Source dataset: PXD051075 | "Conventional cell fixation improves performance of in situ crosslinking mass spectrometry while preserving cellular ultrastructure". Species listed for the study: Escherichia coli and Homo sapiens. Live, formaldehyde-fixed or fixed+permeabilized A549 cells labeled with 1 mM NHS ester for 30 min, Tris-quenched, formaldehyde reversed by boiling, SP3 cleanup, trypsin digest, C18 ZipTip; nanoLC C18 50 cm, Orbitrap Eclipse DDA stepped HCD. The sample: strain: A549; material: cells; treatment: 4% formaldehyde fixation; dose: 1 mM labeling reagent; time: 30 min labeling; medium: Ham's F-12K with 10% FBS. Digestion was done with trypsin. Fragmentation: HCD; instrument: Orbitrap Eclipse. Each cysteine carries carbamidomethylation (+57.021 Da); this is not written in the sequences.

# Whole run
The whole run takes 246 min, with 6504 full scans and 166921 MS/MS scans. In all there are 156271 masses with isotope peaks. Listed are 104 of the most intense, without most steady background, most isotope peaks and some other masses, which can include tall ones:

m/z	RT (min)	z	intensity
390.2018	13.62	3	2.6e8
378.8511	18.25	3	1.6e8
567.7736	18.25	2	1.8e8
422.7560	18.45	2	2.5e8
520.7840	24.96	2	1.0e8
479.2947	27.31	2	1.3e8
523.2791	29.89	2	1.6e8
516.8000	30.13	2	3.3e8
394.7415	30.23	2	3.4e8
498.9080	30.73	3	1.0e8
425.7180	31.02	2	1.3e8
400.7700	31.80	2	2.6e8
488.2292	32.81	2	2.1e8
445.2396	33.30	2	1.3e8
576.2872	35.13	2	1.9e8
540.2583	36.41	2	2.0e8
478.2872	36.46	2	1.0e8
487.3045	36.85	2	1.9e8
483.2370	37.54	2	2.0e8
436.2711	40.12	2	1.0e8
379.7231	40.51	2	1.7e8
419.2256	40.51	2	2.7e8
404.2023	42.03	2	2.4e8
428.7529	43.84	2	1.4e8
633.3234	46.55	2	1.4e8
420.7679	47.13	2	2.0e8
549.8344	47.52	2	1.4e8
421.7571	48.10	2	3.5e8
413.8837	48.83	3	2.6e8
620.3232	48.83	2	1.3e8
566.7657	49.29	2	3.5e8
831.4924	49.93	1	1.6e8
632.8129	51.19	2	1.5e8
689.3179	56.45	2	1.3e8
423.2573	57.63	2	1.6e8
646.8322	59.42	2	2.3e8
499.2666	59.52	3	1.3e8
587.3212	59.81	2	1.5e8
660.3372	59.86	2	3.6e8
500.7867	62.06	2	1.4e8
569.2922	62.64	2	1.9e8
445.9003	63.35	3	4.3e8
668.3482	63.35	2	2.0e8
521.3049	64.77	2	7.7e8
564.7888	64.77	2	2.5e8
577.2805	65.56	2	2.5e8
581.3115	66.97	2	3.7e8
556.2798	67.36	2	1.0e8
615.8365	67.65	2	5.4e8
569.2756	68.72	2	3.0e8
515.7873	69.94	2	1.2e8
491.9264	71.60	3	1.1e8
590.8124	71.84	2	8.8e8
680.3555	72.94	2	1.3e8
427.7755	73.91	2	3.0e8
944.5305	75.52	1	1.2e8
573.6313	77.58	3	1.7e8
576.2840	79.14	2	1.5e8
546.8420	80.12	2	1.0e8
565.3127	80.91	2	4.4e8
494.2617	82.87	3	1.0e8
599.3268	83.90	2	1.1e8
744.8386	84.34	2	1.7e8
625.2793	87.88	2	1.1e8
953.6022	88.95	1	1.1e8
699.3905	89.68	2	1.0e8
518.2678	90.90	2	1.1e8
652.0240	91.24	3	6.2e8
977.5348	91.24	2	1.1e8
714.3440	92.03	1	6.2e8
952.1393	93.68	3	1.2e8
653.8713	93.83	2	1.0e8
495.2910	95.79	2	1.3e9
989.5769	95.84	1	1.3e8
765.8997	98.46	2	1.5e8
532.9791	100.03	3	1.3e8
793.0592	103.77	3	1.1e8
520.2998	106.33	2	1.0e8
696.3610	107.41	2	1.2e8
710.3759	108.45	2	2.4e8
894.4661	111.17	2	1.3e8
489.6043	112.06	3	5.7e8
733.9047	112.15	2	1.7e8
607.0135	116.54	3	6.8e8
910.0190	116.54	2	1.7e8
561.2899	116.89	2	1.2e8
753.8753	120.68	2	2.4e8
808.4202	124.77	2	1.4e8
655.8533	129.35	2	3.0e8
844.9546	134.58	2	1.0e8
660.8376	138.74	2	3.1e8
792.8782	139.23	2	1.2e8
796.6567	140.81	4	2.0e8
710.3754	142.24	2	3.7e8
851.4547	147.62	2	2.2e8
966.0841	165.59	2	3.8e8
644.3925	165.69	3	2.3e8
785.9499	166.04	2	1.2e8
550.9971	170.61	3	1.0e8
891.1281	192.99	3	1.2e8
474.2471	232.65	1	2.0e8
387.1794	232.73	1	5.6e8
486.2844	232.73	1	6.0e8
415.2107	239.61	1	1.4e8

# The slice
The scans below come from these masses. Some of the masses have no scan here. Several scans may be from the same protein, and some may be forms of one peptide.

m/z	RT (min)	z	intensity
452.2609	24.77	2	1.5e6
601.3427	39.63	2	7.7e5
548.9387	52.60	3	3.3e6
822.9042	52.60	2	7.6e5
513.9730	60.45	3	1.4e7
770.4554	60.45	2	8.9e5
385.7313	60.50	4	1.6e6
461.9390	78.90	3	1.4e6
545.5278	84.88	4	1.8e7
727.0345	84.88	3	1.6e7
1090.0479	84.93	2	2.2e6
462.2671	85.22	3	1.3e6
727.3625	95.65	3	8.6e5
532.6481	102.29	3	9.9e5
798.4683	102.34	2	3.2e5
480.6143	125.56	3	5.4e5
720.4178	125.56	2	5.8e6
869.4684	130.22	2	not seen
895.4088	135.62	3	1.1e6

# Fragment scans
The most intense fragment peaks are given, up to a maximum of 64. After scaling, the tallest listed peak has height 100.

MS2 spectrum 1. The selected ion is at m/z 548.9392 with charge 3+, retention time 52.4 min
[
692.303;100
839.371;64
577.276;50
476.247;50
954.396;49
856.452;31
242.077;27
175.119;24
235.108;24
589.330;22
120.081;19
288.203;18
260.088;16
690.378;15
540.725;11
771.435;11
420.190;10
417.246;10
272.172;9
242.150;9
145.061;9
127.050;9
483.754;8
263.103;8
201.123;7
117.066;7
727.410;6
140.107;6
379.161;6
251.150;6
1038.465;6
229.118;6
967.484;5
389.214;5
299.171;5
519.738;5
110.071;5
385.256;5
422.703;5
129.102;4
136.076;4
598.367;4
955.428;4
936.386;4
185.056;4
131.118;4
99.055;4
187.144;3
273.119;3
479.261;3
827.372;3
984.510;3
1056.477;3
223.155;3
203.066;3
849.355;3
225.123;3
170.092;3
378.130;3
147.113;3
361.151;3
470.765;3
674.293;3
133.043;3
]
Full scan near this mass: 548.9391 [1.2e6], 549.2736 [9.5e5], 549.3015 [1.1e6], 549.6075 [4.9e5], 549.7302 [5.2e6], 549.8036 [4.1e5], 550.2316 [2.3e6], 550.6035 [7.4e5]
ID: VELHSTCQTISVDR, probability 99%
From: Transcription elongation factor SPT5 (SUPT5H, O00267)
Peaks accounted for:
m/z 110.071: H immonium
m/z 133.043: C(cam) immonium
m/z 175.119: y1
m/z 201.123: a2
m/z 229.118: b2
m/z 273.119: y2-NH3
m/z 389.214: y3
m/z 476.247: y4
m/z 479.261: b4
m/z 519.738: b9-H2O^2
m/z 589.330: y5
m/z 690.378: y6
m/z 827.372: b7
m/z 955.428: b8
m/z 1038.465: b9-H2O
m/z 1056.477: b9
Likely co-fragmented peptide: GSDFDCELR (2+), giving b2 145.061, b3 260.088, y2 288.203, y3 417.246, y4 577.276, y5 692.303, y6 839.371, y7 954.396

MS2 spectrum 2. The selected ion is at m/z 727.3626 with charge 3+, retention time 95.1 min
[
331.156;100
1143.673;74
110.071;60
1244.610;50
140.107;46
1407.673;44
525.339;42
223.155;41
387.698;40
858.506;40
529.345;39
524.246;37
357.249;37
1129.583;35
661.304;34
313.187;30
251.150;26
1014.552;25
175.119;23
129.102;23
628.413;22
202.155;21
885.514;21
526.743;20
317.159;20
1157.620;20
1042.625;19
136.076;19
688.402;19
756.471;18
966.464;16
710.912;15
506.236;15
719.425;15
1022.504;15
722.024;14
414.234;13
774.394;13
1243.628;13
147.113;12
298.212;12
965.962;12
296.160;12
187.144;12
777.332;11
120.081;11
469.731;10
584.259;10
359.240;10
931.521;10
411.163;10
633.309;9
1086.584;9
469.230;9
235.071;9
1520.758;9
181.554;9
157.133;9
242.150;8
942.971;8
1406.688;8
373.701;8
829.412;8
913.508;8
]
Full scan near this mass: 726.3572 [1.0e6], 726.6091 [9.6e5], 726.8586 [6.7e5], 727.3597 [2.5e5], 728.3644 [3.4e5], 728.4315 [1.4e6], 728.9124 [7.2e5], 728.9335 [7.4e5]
ID: HIDSAHLYNN(deam)EEQVGLAIR, probability 60% or HIDSAHLYN(deam)NEEQVGLAIR, probability 40%
The doubt is over which residue is modified.
From: Aldo-keto reductase family 1 member C1 (AKR1C1, Q04828) (or a close relative)
Peaks accounted for under the best match:
m/z 110.071: H immonium
m/z 136.076: Y immonium
m/z 175.119: y1
m/z 223.155: a2
m/z 242.150: internal-GLA
m/z 251.150: b2
m/z 298.212: internal-LAI
m/z 331.156: b6^2
m/z 359.240: y3
m/z 387.698: b7^2
m/z 411.163: internal-DSAH
m/z 469.230: b8^2
m/z 469.731: b8^2 iso1
m/z 506.236: b5-H2O
m/z 524.246: b5
m/z 529.345: y5
m/z 628.413: y6
m/z 633.309: a6
m/z 661.304: b6
m/z 756.471: y7
m/z 774.394: b7
m/z 885.514: y8
m/z 1014.552: y9
m/z 1129.583: y10
m/z 1243.628: y11
m/z 1406.688: y12

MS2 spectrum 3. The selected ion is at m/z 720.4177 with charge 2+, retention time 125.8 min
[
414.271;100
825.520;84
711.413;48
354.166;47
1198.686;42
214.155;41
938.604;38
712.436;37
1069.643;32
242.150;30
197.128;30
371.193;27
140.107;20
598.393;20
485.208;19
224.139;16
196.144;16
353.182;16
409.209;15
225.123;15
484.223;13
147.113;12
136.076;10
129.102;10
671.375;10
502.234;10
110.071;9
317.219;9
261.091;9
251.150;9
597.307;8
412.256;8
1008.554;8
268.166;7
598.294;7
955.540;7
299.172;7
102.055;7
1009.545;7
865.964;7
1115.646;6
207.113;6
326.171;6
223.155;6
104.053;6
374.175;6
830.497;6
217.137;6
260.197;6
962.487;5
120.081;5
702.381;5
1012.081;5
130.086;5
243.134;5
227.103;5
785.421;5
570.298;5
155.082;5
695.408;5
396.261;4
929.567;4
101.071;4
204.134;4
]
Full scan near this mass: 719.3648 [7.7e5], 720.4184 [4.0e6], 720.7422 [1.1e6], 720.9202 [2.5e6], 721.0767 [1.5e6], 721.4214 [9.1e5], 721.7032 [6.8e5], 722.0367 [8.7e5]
ID: QLEMILNK(prop)PGLK, probability 90%
From: Aldo-keto reductase family 1 member C1 (AKR1C1, Q04828) (or a close relative)
Peaks accounted for:
m/z 101.071: a1
m/z 102.055: E immonium
m/z 104.053: M immonium
m/z 129.102: y1-H2O
m/z 130.086: y1-NH3
m/z 147.113: y1
m/z 155.082: internal-PG
m/z 214.155: a2
m/z 224.139: b2-H2O
m/z 225.123: b2-NH3
m/z 242.150: b2
m/z 243.134: internal-LE
m/z 260.197: y2
m/z 261.091: internal-EM
m/z 268.166: internal-PGL
m/z 299.172: internal-NK(prop)
m/z 317.219: y3
m/z 353.182: b3-H2O
m/z 354.166: b3-NH3
m/z 371.193: b3
m/z 374.175: internal-LEM
m/z 396.261: y4-H2O
m/z 412.256: internal-LNK(prop)
m/z 414.271: y4
m/z 484.223: b4-H2O
m/z 485.208: b4-NH3
m/z 502.234: b4
m/z 597.307: b5-H2O
m/z 598.294: b5-NH3
m/z 598.393: y5
m/z 695.408: y6-NH3
m/z 711.413: prec-H2O^2
m/z 712.436: y6
m/z 825.520: y7
m/z 938.604: y8
m/z 1008.554: b8-H2O
m/z 1009.545: b8-NH3
m/z 1069.643: y9
m/z 1198.686: y10

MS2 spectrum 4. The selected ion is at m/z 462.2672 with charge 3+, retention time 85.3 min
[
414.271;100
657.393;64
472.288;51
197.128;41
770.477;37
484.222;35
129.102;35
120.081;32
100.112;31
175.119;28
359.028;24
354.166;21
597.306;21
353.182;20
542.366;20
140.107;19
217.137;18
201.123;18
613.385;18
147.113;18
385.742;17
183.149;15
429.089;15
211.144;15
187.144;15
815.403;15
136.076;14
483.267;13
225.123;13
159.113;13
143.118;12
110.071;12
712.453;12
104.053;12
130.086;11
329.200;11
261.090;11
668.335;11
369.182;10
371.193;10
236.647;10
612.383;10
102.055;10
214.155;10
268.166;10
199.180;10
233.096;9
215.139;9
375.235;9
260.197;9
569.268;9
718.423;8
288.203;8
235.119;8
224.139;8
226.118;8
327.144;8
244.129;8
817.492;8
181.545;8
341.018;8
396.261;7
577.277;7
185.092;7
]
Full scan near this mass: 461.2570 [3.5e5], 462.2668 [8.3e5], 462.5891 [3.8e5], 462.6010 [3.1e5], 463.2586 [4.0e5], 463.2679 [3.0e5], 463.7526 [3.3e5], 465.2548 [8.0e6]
Relative to scan 3, the neutral mass is about 55.04 Da lighter. The peaks in common include scan 3's b3, y1, y2 and y4. Shifted by that mass: that scan's y6 to 657.393, y7 to 770.477.
ID: QLEMILN(deam)KPGLK, probability 99%
From: Aldo-keto reductase family 1 member C1 (AKR1C1, Q04828) (or a close relative)
Peaks accounted for:
m/z 102.055: E immonium
m/z 104.053: M immonium
m/z 129.102: y1-H2O
m/z 130.086: y1-NH3
m/z 147.113: y1
m/z 159.113: y3^2
m/z 214.155: a2
m/z 224.139: b2-H2O
m/z 225.123: b2-NH3
m/z 233.096: internal-EM-CO
m/z 244.129: internal-N(deam)K
m/z 260.197: y2
m/z 261.090: internal-EM
m/z 268.166: internal-PGL
m/z 329.200: y6^2
m/z 353.182: b3-H2O
m/z 354.166: b3-NH3
m/z 371.193: b3
m/z 385.742: y7^2
m/z 396.261: y4-H2O
m/z 414.271: y4
m/z 484.222: b4-H2O
m/z 542.366: y5
m/z 597.306: b5-H2O
m/z 657.393: y6
m/z 770.477: y7

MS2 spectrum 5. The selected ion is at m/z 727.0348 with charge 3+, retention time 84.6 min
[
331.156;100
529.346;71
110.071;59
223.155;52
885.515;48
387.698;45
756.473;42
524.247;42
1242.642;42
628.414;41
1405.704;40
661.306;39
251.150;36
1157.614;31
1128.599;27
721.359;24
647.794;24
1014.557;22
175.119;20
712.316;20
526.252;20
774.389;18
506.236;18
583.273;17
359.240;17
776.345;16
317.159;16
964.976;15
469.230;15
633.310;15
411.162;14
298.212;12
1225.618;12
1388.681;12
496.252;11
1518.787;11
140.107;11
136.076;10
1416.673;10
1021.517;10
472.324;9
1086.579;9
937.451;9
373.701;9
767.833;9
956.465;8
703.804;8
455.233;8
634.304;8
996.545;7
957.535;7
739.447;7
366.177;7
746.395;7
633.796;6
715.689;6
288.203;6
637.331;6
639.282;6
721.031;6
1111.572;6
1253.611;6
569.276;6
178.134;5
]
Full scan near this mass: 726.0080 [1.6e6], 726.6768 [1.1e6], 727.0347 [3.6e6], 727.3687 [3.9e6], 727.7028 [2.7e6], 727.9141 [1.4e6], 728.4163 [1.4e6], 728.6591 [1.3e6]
ID: HIDSAHLYNNEEQVGLAIR, probability 99%
From: Aldo-keto reductase family 1 member C1 (AKR1C1, Q04828) (or a close relative)
Peaks accounted for:
m/z 110.071: H immonium
m/z 136.076: Y immonium
m/z 175.119: y1
m/z 223.155: a2
m/z 251.150: b2
m/z 288.203: y2
m/z 298.212: internal-LAI
m/z 331.156: b6^2
m/z 359.240: y3
m/z 366.177: b3
m/z 387.698: b7^2
m/z 411.162: internal-DSAH
m/z 469.230: b8^2
m/z 472.324: y4
m/z 496.252: a5
m/z 506.236: b5-H2O
m/z 524.247: b5
m/z 526.252: b9^2
m/z 529.346: y5
m/z 583.273: b10^2
m/z 628.414: y6
m/z 633.310: a6
m/z 639.282: b11-NH3^2
m/z 647.794: b11^2
m/z 661.306: b6
m/z 703.804: b12-NH3^2
m/z 712.316: b12^2
m/z 721.031: prec-H2O^3
m/z 721.359: prec-NH3^3
m/z 739.447: y7-NH3
m/z 746.395: a7
m/z 756.473: y7
m/z 767.833: b13-NH3^2
m/z 774.389: b7
m/z 776.345: b13^2
m/z 885.515: y8
m/z 937.451: b8
m/z 956.465: y17-NH3^2
m/z 964.976: y17^2
m/z 996.545: y9-H2O
m/z 1014.557: y9
m/z 1021.517: y18^2
m/z 1111.572: y10-NH3
m/z 1128.599: y10
m/z 1225.618: y11-NH3
m/z 1242.642: y11
m/z 1388.681: y12-NH3
m/z 1405.704: y12
m/z 1518.787: y13

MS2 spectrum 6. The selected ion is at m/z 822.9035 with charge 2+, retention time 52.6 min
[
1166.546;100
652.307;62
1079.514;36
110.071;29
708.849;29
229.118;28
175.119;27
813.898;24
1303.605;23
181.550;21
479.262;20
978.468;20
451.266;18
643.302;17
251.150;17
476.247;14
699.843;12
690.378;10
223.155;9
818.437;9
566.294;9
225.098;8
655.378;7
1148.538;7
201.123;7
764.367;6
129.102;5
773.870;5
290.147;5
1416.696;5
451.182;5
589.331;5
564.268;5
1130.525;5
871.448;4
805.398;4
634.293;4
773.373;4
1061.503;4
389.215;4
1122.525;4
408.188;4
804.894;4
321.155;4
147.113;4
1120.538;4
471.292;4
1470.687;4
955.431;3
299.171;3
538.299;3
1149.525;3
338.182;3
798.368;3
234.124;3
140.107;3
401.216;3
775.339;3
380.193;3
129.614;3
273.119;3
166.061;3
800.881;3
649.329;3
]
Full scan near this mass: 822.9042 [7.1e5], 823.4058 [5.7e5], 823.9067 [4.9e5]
Same neutral mass as scan 1, in a different charge state and at about the same time. Recurring here: that scan's b2, b4, b8, y1, y3, y4, y5 and y6.
ID: VELHSTCQTISVDR, probability 99%
From: Transcription elongation factor SPT5 (SUPT5H, O00267)
Peaks accounted for:
m/z 110.071: H immonium
m/z 175.119: y1
m/z 201.123: a2
m/z 223.155: internal-LH-CO
m/z 225.098: internal-HS
m/z 229.118: b2
m/z 251.150: internal-LH
m/z 273.119: y2-NH3
m/z 290.147: y2
m/z 338.182: internal-LHS
m/z 380.193: internal-ELH
m/z 389.215: y3
m/z 451.266: a4
m/z 476.247: y4
m/z 479.262: b4
m/z 538.299: a5
m/z 566.294: b5
m/z 589.331: y5
m/z 643.302: y11-H2O^2
m/z 649.329: b6-H2O
m/z 652.307: y11^2
m/z 690.378: y6
m/z 699.843: y12-H2O^2
m/z 708.849: y12^2
m/z 764.367: y13-H2O^2
m/z 773.373: y13^2
m/z 773.870: y13^2 iso1
m/z 813.898: prec-H2O^2
m/z 818.437: y7
m/z 955.431: b8
m/z 978.468: y8
m/z 1061.503: y9-H2O
m/z 1079.514: y9
m/z 1148.538: y10-H2O
m/z 1149.525: y10-NH3
m/z 1166.546: y10
m/z 1303.605: y11
m/z 1416.696: y12
m/z 1470.687: b13

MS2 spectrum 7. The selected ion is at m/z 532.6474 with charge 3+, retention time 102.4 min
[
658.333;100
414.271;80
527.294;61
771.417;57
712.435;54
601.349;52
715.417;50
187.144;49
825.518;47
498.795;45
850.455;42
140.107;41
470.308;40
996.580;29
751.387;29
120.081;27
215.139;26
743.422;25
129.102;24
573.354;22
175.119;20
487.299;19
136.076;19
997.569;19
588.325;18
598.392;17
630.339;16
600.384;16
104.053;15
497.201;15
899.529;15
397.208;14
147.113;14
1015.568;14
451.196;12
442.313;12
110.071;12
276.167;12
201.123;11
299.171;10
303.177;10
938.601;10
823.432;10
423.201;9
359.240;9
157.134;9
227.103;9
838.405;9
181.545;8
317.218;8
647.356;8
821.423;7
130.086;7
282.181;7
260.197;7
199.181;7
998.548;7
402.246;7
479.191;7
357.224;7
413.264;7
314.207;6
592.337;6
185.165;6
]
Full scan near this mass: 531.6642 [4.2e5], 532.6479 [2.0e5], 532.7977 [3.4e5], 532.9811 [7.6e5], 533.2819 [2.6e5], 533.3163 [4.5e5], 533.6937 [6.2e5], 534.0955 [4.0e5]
Compared with scan 3, this peptide measures about 156.10 Da heavier. Recurring here: that scan's y1, y2, y3, y4, y5, y6, y7 and y8. Moved by the same mass: that scan's b3 to 527.294 (b4 here), b4 to 658.333 (b5 here).
ID: RQLEMILNK(prop)PGLK, probability 90%
From: Aldo-keto reductase family 1 member C1 (AKR1C1, Q04828) (or a close relative)
Peaks accounted for:
m/z 104.053: M immonium
m/z 129.102: y1-H2O
m/z 130.086: y1-NH3
m/z 147.113: y1
m/z 260.197: y2
m/z 317.218: y3
m/z 413.264: y7^2
m/z 414.271: y4
m/z 527.294: b4
m/z 598.392: y5
m/z 630.339: a5
m/z 658.333: b5
m/z 712.435: y6
m/z 743.422: a6
m/z 771.417: b6
m/z 825.518: y7
m/z 938.601: y8
m/z 998.548: b8

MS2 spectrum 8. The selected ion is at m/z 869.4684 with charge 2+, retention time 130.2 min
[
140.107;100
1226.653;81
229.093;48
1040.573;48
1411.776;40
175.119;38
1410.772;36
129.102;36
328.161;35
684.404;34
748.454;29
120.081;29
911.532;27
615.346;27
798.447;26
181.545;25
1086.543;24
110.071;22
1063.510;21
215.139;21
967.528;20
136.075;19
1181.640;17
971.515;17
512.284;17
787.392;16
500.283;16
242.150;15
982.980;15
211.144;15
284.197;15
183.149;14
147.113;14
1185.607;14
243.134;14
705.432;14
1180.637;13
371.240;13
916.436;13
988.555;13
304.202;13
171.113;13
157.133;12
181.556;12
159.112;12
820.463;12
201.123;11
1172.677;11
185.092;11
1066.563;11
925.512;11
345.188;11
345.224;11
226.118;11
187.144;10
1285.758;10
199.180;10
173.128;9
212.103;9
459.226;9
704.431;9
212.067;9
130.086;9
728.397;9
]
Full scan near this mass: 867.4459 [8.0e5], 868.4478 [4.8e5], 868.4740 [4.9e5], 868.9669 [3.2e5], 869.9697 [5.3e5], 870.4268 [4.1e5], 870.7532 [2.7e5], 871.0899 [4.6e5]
ID: NNVK(prop)WELNPEIVAR, probability 90%
From: Large ribosomal subunit protein bL9m (MRPL9, Q9BYD2)
Peaks accounted for:
m/z 175.119: y1
m/z 212.067: b2-NH3
m/z 229.093: b2
m/z 284.197: internal-IVA
m/z 328.161: b3
m/z 345.224: y3
m/z 512.284: b4
m/z 684.404: y6
m/z 798.447: y7
m/z 911.532: y8
m/z 1040.573: y9
m/z 1226.653: y10
m/z 1410.772: y11
m/z 1411.776: y11 iso1

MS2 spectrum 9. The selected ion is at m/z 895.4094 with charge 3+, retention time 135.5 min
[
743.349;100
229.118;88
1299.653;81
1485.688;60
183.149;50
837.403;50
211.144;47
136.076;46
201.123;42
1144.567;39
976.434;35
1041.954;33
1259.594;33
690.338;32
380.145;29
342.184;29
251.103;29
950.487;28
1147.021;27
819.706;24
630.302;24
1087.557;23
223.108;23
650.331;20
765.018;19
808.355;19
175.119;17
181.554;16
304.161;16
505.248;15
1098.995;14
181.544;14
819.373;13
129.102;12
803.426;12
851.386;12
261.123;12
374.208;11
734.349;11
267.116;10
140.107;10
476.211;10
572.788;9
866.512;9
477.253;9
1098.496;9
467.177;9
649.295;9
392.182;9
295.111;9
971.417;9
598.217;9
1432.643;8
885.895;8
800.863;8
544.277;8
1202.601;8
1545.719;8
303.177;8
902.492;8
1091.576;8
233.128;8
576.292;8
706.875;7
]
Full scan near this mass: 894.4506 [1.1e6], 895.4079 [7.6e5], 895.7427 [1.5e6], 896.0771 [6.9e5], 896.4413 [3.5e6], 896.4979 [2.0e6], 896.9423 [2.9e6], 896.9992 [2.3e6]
ID: no peptide assigned

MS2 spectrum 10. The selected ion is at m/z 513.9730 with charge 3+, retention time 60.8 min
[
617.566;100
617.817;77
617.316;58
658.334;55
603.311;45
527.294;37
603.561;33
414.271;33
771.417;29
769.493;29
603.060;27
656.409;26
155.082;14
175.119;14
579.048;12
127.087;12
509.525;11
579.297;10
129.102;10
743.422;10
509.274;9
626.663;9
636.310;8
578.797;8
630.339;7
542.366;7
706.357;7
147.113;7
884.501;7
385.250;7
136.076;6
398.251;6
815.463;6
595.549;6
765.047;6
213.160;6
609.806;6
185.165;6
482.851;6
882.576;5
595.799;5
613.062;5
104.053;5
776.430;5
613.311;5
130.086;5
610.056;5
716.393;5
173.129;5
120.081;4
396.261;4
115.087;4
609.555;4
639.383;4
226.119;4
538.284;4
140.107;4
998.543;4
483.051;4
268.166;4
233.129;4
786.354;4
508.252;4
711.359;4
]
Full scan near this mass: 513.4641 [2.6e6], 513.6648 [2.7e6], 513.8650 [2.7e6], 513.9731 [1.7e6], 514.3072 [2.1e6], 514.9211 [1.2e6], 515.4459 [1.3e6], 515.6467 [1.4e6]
Compared with scan 7, this peptide measures about 56.02 Da lighter. Recurring here: scan 7's b4, b5, b6, b8, y1 and y4. Shifted by that mass, divided by the ion's charge: scan 7's y5 to 542.366, y6 to 656.409, y7 to 769.493, y7^2 to 385.250, y8 to 882.576.
ID: RQLEMILNKPGLK, probability 99%
From: Aldo-keto reductase family 1 member C1 (AKR1C1, Q04828) (or a close relative)
Peaks accounted for:
m/z 104.053: M immonium
m/z 129.102: y1-H2O
m/z 130.086: y1-NH3
m/z 147.113: y1
m/z 268.166: internal-PGL
m/z 385.250: y7^2
m/z 396.261: y4-H2O
m/z 398.251: b3
m/z 414.271: y4
m/z 527.294: b4
m/z 542.366: y5
m/z 630.339: a5
m/z 639.383: y6-NH3
m/z 656.409: y6
m/z 658.334: b5
m/z 743.422: a6
m/z 769.493: y7
m/z 771.417: b6
m/z 882.576: y8
m/z 884.501: b7
m/z 998.543: b8

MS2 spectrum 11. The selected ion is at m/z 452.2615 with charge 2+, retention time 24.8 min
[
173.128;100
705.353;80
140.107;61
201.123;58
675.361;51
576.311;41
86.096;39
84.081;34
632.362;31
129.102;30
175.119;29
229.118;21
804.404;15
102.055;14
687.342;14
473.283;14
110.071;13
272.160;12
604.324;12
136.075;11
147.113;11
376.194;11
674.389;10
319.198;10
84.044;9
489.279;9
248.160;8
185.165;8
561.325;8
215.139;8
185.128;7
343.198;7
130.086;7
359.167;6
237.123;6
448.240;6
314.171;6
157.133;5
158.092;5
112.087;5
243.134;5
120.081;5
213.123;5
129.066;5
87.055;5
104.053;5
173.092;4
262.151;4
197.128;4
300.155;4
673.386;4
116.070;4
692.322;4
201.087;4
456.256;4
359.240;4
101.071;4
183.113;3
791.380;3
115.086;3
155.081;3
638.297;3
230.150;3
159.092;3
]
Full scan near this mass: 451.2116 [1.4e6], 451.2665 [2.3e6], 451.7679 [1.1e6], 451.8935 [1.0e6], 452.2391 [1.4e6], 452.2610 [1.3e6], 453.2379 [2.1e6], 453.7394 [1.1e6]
ID: SK(prop)ALEATK, probability 75%
From: Aldo-keto reductase family 1 member C1 (AKR1C1, Q04828), if the peptide is right
Peaks accounted for:
m/z 84.044: E-H2O immonium
m/z 84.081: K-NH3 immonium
m/z 86.096: L/I immonium
m/z 102.055: E immonium
m/z 129.102: y1-H2O
m/z 130.086: y1-NH3
m/z 147.113: y1
m/z 230.150: y2-H2O
m/z 248.160: y2
m/z 272.160: b2
m/z 319.198: y3
m/z 343.198: b3
m/z 448.240: y4
m/z 561.325: y5
m/z 632.362: y6

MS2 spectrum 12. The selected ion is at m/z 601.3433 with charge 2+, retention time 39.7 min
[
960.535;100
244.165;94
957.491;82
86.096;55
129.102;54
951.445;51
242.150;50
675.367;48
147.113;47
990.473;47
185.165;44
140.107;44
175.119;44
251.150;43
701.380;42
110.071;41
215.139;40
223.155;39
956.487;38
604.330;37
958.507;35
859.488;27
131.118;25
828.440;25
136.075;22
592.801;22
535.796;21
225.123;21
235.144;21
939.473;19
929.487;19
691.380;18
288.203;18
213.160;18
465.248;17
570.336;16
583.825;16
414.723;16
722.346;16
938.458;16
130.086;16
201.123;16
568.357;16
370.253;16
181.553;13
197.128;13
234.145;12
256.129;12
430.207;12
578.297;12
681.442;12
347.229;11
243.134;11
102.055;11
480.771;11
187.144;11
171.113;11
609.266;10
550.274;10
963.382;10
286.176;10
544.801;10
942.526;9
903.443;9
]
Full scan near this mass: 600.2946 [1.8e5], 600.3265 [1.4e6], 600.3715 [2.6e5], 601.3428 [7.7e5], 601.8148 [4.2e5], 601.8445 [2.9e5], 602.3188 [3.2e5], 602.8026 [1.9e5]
ID: IQTK(prop)AGEATVK, probability 90%
From: Large ribosomal subunit protein bL9m (MRPL9, Q9BYD2)
Peaks accounted for:
m/z 86.096: L/I immonium
m/z 102.055: E immonium
m/z 129.102: y1-H2O
m/z 130.086: y1-NH3
m/z 147.113: y1
m/z 225.123: b2-NH3
m/z 242.150: b2
m/z 347.229: y3
m/z 480.771: y9^2
m/z 535.796: y10-H2O^2
m/z 544.801: y10^2
m/z 604.330: y6
m/z 675.367: y7
m/z 859.488: y8
m/z 939.473: b9-NH3
m/z 942.526: y9-H2O
m/z 960.535: y9

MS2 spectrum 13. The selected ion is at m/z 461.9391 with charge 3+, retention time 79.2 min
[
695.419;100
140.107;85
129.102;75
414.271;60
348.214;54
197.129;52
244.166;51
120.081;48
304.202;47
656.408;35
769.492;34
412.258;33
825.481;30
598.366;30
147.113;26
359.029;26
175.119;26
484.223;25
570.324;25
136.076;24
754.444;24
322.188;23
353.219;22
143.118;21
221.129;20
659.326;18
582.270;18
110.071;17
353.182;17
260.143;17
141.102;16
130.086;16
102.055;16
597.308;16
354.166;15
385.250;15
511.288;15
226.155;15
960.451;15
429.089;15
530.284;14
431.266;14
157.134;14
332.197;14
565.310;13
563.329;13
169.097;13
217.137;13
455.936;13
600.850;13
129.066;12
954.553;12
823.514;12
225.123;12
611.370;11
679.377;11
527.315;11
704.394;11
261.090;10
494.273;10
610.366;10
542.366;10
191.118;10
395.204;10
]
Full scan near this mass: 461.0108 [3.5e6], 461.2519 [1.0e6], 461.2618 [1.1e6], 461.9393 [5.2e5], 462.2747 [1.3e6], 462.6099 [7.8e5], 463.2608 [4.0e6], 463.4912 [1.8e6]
Relative to scan 4, this peptide measures about 0.98 Da lighter. Recurring here: scan 4's y1, y4 and y5. Moved by the same mass, divided by the ion's charge: that scan's y6 to 656.408, y7 to 769.492, y7^2 to 385.250.
ID: QLEMILNKPGLK, probability 90%
From: Aldo-keto reductase family 1 member C1 (AKR1C1, Q04828) (or a close relative)
Peaks accounted for:
m/z 102.055: E immonium
m/z 129.102: y1-H2O
m/z 130.086: y1-NH3
m/z 147.113: y1
m/z 225.123: b2-NH3
m/z 353.182: b3-H2O
m/z 354.166: b3-NH3
m/z 385.250: y7^2
m/z 414.271: y4
m/z 455.936: prec-H2O^3
m/z 484.223: b4-H2O
m/z 542.366: y5
m/z 597.308: b5-H2O
m/z 656.408: y6
m/z 769.492: y7

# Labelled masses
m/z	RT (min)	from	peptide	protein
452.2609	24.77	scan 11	SK(prop)ALEATK (uncertain)	AKR1C1, if the peptide is right
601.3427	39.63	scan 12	IQTK(prop)AGEATVK	MRPL9
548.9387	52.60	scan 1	VELHSTCQTISVDR	SUPT5H
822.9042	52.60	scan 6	VELHSTCQTISVDR	SUPT5H
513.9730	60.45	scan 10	RQLEMILNKPGLK	AKR1C1 (or a close relative)
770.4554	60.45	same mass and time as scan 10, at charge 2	RQLEMILNKPGLK	AKR1C1 (or a close relative)
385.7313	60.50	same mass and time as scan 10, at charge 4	RQLEMILNKPGLK	AKR1C1 (or a close relative)
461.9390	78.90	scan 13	QLEMILNKPGLK	AKR1C1 (or a close relative)
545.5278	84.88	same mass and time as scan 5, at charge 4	HIDSAHLYNNEEQVGLAIR	AKR1C1 (or a close relative)
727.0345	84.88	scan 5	HIDSAHLYNNEEQVGLAIR	AKR1C1 (or a close relative)
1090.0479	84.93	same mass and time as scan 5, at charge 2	HIDSAHLYNNEEQVGLAIR	AKR1C1 (or a close relative)
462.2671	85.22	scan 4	QLEMILN(deam)KPGLK	AKR1C1 (or a close relative)
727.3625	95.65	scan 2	HIDSAHLYNN(deam)EEQVGLAIR (site uncertain)	AKR1C1 (or a close relative)
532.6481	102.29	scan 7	RQLEMILNK(prop)PGLK	AKR1C1 (or a close relative)
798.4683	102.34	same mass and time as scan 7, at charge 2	RQLEMILNK(prop)PGLK	AKR1C1 (or a close relative)
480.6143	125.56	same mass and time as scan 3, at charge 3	QLEMILNK(prop)PGLK	AKR1C1 (or a close relative)
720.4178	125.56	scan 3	QLEMILNK(prop)PGLK	AKR1C1 (or a close relative)
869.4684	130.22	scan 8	NNVK(prop)WELNPEIVAR	MRPL9
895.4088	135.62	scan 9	unknown	-

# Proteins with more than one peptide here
- Scans 2, 3, 4, 5, 7, 10 and 13: 3 peptides of Aldo-keto reductase family 1 member C1 (AKR1C1, Q04828). These scans cover residues 48-66 and 171-183 of its 323 residues. Each could also come from a close relative. Scan 11 may belong here too.
- Scans 8 and 12: 2 peptides of Large ribosomal subunit protein bL9m (MRPL9, Q9BYD2). These scans cover residues 155-165 and 178-191 of its 267 residues.